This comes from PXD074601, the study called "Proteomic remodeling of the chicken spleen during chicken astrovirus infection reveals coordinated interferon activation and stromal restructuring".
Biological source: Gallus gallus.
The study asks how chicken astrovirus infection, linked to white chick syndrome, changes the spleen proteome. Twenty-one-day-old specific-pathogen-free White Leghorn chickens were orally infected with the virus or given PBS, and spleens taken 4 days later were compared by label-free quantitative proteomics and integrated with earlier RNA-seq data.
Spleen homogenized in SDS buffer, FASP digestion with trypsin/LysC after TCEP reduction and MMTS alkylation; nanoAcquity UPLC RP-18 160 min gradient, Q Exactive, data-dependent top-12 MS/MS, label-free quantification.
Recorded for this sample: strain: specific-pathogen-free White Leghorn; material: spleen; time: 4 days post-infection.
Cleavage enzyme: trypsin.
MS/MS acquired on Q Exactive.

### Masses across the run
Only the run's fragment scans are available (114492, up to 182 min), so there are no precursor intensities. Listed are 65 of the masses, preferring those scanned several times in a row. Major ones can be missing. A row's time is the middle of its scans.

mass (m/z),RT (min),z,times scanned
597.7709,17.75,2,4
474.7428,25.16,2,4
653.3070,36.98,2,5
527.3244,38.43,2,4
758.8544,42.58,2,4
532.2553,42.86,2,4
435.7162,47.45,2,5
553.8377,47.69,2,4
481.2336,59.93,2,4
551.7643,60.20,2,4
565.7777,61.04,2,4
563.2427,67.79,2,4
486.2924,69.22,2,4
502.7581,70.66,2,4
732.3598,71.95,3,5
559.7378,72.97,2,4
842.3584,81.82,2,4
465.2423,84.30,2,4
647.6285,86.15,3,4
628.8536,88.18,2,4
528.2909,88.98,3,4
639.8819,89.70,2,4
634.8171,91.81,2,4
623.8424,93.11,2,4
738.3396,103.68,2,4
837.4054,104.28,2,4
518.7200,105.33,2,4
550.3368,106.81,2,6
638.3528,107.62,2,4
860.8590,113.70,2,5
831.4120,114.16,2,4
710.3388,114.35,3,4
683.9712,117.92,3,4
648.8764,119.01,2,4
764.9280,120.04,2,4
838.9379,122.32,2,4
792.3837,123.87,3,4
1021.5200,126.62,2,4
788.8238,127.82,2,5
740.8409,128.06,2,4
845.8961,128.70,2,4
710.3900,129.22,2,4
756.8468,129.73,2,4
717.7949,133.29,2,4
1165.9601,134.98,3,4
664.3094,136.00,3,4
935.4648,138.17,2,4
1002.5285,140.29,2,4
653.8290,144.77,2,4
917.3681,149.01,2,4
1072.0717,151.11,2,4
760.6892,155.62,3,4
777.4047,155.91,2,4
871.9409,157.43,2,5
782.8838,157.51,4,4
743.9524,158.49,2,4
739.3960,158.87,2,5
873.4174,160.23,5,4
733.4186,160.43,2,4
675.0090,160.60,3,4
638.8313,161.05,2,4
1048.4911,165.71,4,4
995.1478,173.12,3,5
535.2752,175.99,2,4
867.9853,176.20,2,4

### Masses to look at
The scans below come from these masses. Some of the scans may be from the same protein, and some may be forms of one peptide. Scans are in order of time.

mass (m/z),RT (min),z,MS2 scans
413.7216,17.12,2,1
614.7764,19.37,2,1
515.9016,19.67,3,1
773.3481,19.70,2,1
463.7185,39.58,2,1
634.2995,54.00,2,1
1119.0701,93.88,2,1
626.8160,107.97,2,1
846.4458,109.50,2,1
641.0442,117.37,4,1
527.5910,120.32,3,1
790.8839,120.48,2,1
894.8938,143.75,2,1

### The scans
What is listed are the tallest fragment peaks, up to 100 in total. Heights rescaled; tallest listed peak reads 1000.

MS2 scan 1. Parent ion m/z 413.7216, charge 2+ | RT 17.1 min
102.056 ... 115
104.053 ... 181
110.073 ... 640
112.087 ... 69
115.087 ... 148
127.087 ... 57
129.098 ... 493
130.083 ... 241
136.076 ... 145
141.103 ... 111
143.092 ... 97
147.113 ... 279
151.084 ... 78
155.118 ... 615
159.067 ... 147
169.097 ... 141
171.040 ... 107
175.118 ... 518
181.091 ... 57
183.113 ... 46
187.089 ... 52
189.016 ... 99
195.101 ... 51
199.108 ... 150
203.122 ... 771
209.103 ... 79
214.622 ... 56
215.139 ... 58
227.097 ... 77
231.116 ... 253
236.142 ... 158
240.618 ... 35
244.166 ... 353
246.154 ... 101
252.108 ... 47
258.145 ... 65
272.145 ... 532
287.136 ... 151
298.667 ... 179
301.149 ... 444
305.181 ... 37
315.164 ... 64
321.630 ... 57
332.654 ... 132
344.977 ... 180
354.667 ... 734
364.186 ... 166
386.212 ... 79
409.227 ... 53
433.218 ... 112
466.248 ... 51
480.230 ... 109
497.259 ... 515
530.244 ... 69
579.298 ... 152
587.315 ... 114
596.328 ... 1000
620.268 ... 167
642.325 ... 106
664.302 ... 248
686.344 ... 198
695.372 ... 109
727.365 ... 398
Proposed peptide: VMVNHAR
Match probability: 0.98
Alternative assignments: none in contention
Matched peaks:
596.328,y5
203.122,a2
110.073,imm H
175.118,y1
497.259,y4
727.365,y6
231.116,b2
104.053,imm M
298.667,y5^2+
364.186,y6^2+
579.298,y5-NH3
480.230,y4-NH3
246.154,y2
112.087,imm R-NH3
240.618,y4-NH3^2+

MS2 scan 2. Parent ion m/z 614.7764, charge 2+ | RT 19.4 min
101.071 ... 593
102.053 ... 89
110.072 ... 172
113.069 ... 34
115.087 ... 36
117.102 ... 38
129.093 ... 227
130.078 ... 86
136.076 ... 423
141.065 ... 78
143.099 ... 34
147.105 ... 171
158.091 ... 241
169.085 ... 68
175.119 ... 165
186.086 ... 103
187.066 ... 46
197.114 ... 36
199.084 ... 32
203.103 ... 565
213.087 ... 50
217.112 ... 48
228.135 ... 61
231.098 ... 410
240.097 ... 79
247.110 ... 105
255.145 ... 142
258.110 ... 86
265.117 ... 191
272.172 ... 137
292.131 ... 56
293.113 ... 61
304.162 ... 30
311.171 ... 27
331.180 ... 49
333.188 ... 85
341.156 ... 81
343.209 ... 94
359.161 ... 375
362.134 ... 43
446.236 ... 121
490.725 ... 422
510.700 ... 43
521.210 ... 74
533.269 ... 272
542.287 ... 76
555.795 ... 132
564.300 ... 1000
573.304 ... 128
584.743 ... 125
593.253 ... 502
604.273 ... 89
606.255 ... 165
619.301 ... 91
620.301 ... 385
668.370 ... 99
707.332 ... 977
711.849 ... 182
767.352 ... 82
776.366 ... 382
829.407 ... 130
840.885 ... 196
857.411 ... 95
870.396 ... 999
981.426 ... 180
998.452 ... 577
Proposed peptide: TEQYSSSSSPR
Match probability: 0.99
Alternative assignments: none in contention
Matched peaks:
870.396,y8
707.332,y7
101.071,imm Q
998.452,y9
203.103,a2
136.076,imm Y
490.725,y9-H2O^2+
231.098,b2
620.301,y6
533.269,y5
158.091,y1-NH3
981.426,y9-NH3
175.119,y1
255.145,y2-NH3
272.172,y2
446.236,y4
102.053,imm E
258.110,internal EQ
240.097,internal EQ-H2O
292.131,internal QY
213.087,b2-H2O

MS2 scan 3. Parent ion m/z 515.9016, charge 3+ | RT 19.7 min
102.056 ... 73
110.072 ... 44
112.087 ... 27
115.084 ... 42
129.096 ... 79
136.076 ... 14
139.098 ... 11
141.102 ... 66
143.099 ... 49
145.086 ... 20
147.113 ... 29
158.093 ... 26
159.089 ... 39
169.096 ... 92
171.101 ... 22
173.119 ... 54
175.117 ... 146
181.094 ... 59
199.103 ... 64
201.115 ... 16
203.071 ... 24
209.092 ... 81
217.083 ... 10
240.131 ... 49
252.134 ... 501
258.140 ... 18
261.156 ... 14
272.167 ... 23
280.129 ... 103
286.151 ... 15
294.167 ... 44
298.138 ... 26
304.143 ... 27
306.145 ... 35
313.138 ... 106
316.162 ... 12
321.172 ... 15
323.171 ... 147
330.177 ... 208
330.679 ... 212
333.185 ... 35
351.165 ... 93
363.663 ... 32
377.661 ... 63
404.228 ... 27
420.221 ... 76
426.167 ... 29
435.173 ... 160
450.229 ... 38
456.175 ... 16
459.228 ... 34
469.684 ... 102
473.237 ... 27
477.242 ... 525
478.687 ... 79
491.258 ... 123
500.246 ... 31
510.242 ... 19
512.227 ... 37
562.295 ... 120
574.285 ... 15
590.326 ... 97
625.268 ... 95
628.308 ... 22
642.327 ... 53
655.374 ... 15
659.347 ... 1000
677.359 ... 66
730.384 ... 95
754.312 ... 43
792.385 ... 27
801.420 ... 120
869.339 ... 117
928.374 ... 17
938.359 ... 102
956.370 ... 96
Proposed peptide: RHESDEDSLGSSAR
Match probability: 0.99
Alternative assignments: none in contention
Matched peaks:
659.347,y7-H2O
477.242,y5
330.177,y7-H2O^2+
435.173,b7^2+
175.117,y1
869.339,b7
313.138,b5^2+
938.359,b8-H2O
469.684,b8-H2O^2+
590.326,y6
956.370,b8
625.268,b5
478.687,b8^2+
420.221,y4
102.056,imm E
677.359,y7
377.661,b6^2+
294.167,b2
110.072,imm H
754.312,b6
333.185,y3
459.228,y5-H2O
426.167,b7-H2O^2+
112.087,imm R-NH3
792.385,y8
158.093,y1-NH3
510.242,b4
928.374,a8
316.162,y3-NH3
217.083,internal ES
Likely also present: REDVQESETPDNK, charge 3, m/z 516.24; its peaks: y1 147.113, y2 261.156, b2 286.151, y4 473.237, b4 500.246, y5 574.285, b5 628.308

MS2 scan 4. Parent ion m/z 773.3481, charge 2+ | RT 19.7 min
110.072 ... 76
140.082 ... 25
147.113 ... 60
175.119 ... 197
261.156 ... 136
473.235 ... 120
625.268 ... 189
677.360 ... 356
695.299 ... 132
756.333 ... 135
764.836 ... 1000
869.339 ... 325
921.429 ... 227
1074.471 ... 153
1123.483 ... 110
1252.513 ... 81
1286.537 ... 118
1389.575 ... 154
Same neutral mass as scan 3, in a different charge state and at about the same time. Recurring here: that scan's b5, b7, y1 and y7.
Proposed peptide: RHESDEDSLGSSAR
Match probability: 0.90
Alternative assignments: none in contention
Matched peaks:
764.836,precursor-NH3^2+
677.360,y7
869.339,b7
921.429,y9
175.119,y1
625.268,b5
1389.575,y13
695.299,y13^2+
1123.483,y11
1252.513,y12
110.072,imm H

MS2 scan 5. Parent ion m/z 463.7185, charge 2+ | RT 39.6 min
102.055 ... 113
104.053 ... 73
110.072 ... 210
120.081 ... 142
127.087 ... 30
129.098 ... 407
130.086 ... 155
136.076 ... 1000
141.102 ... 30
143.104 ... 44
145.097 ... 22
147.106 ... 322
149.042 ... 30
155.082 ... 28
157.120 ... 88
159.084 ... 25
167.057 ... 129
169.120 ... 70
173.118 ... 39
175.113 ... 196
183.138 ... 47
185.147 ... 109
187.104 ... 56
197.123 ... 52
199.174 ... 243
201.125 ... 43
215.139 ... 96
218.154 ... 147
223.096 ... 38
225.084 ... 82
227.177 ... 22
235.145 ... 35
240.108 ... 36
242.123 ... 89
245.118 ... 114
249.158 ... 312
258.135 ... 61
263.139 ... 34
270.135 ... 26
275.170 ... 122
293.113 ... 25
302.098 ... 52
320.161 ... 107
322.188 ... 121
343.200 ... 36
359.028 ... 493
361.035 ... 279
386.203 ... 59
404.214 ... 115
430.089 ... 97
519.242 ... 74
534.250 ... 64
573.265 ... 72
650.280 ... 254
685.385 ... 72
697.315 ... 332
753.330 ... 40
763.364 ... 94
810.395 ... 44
Proposed peptide: YLMDEGAK
Match probability: 0.99
Alternative assignments: none in contention
Matched peaks:
136.076,imm Y
249.158,a2
650.280,y6
130.086,y1-NH3
275.170,y3
404.214,y4
102.055,imm E
763.364,y7
519.242,y5
104.053,imm M
386.203,y4-H2O
302.098,internal DEG
201.125,y2-NH3

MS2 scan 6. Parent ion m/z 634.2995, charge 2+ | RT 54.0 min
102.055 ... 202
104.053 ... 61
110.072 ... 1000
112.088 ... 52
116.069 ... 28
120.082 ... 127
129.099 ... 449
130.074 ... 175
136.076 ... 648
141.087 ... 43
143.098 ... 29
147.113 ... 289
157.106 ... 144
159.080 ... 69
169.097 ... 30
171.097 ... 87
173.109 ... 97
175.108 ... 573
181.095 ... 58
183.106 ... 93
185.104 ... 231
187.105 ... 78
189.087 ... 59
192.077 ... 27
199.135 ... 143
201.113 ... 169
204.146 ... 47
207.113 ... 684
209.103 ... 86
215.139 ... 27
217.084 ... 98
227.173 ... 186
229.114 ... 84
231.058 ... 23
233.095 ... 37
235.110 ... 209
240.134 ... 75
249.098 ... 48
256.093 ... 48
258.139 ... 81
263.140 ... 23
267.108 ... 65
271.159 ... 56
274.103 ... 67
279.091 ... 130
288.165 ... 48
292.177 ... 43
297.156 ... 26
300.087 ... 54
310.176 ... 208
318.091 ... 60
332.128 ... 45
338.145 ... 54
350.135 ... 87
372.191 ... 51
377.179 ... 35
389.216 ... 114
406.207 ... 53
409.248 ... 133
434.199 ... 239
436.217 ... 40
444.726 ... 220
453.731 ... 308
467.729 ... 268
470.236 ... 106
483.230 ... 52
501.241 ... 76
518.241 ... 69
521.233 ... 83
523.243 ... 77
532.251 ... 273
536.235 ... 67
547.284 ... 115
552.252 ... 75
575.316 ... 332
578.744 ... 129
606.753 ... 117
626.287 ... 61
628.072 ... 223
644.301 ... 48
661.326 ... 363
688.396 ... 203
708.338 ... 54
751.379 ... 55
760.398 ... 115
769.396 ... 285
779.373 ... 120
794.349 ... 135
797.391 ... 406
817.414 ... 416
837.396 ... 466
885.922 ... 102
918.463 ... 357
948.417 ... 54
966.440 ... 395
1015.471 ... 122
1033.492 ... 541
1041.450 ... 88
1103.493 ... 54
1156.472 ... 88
Proposed peptide: AYDTGVNLGSDR
Match probability: 0.99
Alternative assignments: none in contention
Matched peaks:
207.113,a2
136.076,imm Y
1033.492,y10
817.414,y8
661.326,y6
918.463,y9
434.199,y4
235.110,b2
547.284,y5
760.398,y7
350.135,b3
274.103,internal DTG
112.088,imm R-NH3
372.191,y7-NH3^2+
644.301,y6-NH3
256.093,internal DTG-H2O
332.128,b3-H2O
377.179,y3

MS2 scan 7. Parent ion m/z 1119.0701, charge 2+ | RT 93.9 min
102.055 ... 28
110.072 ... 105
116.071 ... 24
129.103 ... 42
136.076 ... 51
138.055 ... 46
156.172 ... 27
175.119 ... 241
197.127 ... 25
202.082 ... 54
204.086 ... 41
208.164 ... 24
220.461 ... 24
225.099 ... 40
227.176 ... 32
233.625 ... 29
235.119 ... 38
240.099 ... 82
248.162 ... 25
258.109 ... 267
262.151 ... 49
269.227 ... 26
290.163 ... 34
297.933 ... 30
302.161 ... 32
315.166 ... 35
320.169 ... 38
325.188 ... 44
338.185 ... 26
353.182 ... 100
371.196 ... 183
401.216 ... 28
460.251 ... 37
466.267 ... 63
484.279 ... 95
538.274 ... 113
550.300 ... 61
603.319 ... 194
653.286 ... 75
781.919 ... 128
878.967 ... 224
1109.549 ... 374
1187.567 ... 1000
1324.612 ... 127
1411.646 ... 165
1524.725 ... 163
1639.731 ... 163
Proposed peptide: EQIILDLSHPGVSEDNQVSR with an M+1 precursor
Match probability: 0.99
Alternative assignments: none in contention
Matched peaks:
1187.567,y11
1109.549,precursor-H2O^2+
258.109,b2
175.119,y1
603.319,y5
371.196,b3
1411.646,y13
1524.725,y14
1324.612,y12
110.072,imm H
353.182,b3-H2O
484.279,b4
240.099,b2-H2O
466.267,b4-H2O
262.151,y2
225.099,internal SH
235.119,internal HP
315.166,internal QVS
227.176,internal II
102.055,a1
338.185,internal LSH

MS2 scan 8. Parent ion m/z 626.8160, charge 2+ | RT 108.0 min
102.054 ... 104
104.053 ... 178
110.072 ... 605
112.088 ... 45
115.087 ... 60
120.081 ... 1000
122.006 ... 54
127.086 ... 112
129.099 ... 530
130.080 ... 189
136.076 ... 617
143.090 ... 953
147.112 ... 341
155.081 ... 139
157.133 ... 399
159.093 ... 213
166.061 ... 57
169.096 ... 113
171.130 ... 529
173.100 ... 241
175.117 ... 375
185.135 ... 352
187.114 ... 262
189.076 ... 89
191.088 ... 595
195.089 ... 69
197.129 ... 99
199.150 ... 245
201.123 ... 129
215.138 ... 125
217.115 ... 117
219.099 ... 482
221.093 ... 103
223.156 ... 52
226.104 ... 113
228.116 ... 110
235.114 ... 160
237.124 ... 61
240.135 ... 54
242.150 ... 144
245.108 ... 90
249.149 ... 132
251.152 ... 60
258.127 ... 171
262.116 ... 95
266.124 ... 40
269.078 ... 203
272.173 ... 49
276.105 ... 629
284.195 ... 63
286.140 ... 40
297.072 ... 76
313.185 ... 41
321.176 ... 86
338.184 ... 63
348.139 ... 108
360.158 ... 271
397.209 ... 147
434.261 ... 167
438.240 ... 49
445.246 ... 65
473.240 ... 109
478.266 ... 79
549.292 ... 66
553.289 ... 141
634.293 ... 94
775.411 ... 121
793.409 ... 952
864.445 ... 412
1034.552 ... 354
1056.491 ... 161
Proposed peptide: SMGLAPFDLSSK
Match probability: 0.99
Alternative assignments: none in contention
Matched peaks:
120.081,imm F
793.409,y7
276.105,b3
191.088,a2
864.445,y8
1034.552,y10
147.112,y1
360.158,internal PFD
104.053,imm M
434.261,y4
397.209,y7^2+
242.150,internal GLA
473.240,internal PFDL
321.176,y3
549.292,y5

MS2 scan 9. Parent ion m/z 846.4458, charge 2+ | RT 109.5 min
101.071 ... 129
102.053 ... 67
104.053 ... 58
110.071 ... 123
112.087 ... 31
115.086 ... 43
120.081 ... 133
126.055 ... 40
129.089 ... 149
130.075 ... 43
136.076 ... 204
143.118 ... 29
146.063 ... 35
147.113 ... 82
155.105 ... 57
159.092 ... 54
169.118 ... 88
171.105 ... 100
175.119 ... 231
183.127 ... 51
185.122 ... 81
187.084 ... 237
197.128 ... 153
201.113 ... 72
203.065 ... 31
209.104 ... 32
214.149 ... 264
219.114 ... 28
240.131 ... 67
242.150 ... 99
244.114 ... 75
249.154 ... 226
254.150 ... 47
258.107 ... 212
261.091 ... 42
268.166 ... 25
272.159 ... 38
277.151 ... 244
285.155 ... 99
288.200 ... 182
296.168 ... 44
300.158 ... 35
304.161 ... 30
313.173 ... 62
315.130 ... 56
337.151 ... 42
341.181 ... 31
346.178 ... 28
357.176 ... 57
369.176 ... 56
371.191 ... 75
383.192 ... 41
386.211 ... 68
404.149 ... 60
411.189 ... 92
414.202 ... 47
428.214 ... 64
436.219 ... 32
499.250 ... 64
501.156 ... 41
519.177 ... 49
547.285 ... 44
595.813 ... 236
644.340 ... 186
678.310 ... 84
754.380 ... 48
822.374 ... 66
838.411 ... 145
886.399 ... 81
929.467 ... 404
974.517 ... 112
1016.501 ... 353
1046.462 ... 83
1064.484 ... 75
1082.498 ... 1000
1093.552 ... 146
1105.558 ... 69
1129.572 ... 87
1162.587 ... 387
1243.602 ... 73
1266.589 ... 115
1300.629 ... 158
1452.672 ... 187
Proposed peptide: LYIGNLSPAATADDLR with an M+2 precursor
Match probability: 0.90
Alternative assignments: none in contention
Matched peaks:
929.467,y9
1016.501,y10
277.151,b2
175.119,y1
249.154,a2
136.076,imm Y
288.200,y2
1300.629,y13
285.155,internal IGN
1129.572,y11
1243.602,y12
386.211,y3-NH3
240.131,internal PAA
341.181,internal PAAT
112.087,imm R-NH3

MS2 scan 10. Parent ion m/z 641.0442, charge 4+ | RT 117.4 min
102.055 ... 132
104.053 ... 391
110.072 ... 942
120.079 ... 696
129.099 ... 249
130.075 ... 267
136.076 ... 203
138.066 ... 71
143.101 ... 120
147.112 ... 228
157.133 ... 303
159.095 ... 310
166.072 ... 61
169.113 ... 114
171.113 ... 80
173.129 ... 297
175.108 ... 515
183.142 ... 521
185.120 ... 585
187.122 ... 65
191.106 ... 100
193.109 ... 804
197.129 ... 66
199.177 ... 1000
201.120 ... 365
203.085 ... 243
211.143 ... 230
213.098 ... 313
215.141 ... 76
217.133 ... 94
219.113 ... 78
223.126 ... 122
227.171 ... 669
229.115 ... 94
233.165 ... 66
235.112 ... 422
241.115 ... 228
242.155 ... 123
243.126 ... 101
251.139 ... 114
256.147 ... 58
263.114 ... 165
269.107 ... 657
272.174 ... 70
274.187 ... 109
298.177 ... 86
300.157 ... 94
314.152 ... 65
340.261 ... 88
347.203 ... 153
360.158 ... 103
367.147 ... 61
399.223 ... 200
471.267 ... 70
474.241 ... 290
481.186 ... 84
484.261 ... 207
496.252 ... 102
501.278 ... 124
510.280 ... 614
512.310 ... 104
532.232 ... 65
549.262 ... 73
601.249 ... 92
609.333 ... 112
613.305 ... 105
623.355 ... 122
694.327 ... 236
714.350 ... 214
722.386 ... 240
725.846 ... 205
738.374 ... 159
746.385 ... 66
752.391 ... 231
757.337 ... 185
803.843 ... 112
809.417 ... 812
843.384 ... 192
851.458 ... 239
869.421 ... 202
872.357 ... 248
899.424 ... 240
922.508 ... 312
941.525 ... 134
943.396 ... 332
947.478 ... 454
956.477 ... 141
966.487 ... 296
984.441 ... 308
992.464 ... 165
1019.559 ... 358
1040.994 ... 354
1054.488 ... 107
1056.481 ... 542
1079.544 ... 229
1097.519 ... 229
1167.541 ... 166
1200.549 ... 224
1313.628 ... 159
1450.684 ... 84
Proposed peptide: HMPDPWAEFHLEDIETEHATR
Match probability: 0.99
Alternative assignments: none in contention
Matched peaks:
110.072,imm H
120.079,imm F
269.107,b2
104.053,imm M
1040.994,y17^2+
130.075,y2-NH3^2+
899.424,y15^2+
694.327,y17^3+
241.115,a2
1200.549,y10
714.350,y6
484.261,y4
725.846,y12^2+
843.384,y7
992.464,y16^2+
1313.628,y11
347.203,y3
956.477,y8
102.055,imm E
1054.488,y9-NH3
613.305,y5
1450.684,y12
481.186,b4

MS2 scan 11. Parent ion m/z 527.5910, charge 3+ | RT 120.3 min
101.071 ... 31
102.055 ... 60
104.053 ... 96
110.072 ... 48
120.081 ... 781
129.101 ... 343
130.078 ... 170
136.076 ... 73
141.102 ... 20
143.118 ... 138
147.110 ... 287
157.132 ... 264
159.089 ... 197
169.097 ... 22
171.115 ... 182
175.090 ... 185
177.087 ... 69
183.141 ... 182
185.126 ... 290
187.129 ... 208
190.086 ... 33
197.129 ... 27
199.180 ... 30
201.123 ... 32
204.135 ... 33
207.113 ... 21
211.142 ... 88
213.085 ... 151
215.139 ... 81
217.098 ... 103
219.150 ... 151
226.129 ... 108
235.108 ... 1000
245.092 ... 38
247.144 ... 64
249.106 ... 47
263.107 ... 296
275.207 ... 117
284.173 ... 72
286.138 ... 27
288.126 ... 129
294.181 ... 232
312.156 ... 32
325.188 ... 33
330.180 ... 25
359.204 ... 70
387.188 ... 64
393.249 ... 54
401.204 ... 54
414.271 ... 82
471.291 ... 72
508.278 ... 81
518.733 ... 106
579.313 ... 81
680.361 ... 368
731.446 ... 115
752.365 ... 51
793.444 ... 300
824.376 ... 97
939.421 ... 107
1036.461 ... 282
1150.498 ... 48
Proposed peptide: LAVFNPDVC(+45.99)WDKK
Match probability: 0.99
Alternative assignments: none in contention
Matched peaks:
120.081,imm F
129.101,y1-H2O
185.126,b2
147.110,y1
1036.461,y8
157.132,a2
159.089,imm W
275.207,y2
939.421,y7
518.733,y8^2+
824.376,y6
1150.498,y9
312.156,internal PDV

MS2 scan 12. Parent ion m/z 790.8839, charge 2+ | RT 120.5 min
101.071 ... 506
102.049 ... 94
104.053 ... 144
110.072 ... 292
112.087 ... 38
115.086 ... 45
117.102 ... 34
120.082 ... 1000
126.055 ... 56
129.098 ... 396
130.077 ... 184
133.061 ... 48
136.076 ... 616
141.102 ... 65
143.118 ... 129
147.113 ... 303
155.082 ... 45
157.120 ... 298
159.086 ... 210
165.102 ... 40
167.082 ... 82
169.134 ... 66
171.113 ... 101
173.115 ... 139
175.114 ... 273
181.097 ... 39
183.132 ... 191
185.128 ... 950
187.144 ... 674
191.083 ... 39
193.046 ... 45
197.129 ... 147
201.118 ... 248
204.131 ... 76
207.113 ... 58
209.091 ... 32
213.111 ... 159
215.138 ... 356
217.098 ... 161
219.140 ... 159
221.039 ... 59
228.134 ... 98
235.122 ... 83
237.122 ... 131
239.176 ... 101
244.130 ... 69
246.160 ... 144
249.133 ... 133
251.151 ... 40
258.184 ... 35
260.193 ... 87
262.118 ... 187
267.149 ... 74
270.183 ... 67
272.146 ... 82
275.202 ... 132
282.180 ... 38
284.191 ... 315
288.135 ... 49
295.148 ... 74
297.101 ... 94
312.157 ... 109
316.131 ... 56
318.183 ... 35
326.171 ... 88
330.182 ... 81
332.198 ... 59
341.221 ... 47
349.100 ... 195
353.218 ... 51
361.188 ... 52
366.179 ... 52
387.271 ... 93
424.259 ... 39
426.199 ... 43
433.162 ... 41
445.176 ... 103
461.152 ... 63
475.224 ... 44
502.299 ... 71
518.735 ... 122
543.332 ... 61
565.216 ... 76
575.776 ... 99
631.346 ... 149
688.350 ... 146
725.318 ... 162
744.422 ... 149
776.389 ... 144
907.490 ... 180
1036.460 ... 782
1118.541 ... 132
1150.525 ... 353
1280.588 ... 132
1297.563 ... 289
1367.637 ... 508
Same neutral mass as scan 11, in a different charge state and at about the same time. The peaks in common include scan 11's b2, y1, y2, y8 and y8^2+.
Proposed peptide: LAVFNPDVC(+45.99)WDKK
Match probability: 0.95
Alternative assignments: none in contention
Matched peaks:
120.082,imm F
185.128,b2
1036.460,y8
284.191,b3
147.113,y1
1297.563,y10
725.318,y5
275.202,y2
518.735,y8^2+
312.157,internal PDV
461.152,internal PDVC(+45.99)
361.188,internal VFN
426.199,internal NPDV
318.183,internal AVF
258.184,y2-NH3

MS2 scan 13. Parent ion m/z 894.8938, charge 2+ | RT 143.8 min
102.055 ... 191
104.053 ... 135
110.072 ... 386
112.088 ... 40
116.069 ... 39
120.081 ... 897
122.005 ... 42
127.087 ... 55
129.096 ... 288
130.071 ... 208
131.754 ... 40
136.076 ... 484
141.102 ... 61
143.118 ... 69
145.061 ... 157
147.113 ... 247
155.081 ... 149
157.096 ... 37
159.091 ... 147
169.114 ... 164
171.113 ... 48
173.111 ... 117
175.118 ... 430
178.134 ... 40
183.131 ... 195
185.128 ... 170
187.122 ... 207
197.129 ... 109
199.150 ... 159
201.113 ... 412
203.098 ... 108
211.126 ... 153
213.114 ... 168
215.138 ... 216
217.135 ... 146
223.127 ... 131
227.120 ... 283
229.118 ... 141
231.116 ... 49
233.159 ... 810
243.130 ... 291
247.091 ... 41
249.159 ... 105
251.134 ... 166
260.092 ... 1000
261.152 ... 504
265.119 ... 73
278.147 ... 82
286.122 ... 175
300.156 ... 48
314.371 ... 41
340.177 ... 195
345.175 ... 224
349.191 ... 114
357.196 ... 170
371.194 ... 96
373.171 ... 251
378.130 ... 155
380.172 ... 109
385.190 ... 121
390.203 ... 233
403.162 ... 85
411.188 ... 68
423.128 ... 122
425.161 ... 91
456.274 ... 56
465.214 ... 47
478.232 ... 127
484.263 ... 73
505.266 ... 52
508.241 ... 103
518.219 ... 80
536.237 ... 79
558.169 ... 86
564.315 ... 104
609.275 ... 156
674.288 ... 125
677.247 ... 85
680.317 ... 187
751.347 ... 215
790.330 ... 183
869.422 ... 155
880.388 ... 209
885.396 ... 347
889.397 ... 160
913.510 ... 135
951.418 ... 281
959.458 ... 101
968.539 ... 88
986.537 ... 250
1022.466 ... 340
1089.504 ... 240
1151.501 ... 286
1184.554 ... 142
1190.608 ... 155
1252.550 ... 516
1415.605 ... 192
Proposed peptide: SGDLYTEAAEAAMEAMK with an M+1 precursor
Match probability: 0.99
Alternative assignments: none in contention
Matched peaks:
260.092,b3
1252.550,y12
136.076,imm Y
885.396,precursor-H2O^2+
1022.466,y10
1151.501,y11
951.418,y9
373.171,b4
147.113,y1
345.175,a4
751.347,y7
880.388,y8
1415.605,y13
102.055,imm E
680.317,y6
145.061,b2
609.275,y5
104.053,imm M
478.232,y4
349.191,y3
508.241,a5
403.162,internal EAAM
518.219,b5-H2O
536.237,b5

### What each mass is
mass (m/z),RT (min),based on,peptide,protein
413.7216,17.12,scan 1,VMVNHAR,NDUFA4
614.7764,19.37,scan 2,TEQYSSSSSPR,EEF2K
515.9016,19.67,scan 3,RHESDEDSLGSSAR,EEF2K
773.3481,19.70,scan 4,RHESDEDSLGSSAR,EEF2K
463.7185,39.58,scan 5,YLMDEGAK,UGDH
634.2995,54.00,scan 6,AYDTGVNLGSDR,EEF2K
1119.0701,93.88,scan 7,EQIILDLSHPGVSEDNQVSR with an M+1 precursor,UGDH
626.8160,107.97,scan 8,SMGLAPFDLSSK,EEF2K
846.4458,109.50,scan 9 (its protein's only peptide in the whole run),LYIGNLSPAATADDLR with an M+2 precursor,IGF2BP2 (rests on one peptide)
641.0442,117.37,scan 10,HMPDPWAEFHLEDIETEHATR,EEF2K
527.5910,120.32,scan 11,LAVFNPDVC(+45.99)WDKK,NDUFA4
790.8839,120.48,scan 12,LAVFNPDVC(+45.99)WDKK,NDUFA4
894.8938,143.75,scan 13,SGDLYTEAAEAAMEAMK with an M+1 precursor,EEF2K

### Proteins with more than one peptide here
- Scans 1, 11 and 12: 2 peptides of Cytochrome c oxidase subunit NDUFA4 (NDUFA4, R4GGZ2). These scans cover residues 4-10 and 36-48 of its 82 residues.
- Scans 2, 3, 4, 6, 8, 10 and 13: 6 peptides of Eukaryotic elongation factor 2 kinase (EEF2K, A0A8V0Z243). These scans cover residues 66-76, 111-131, 337-348, 484-497, 636-647 and 706-722 of its 742 residues.
- Scans 5 and 7: 2 peptides of UDP-glucose 6-dehydrogenase (UGDH, Q5F3T9). These scans cover residues 356-363 and 374-393 of its 494 residues.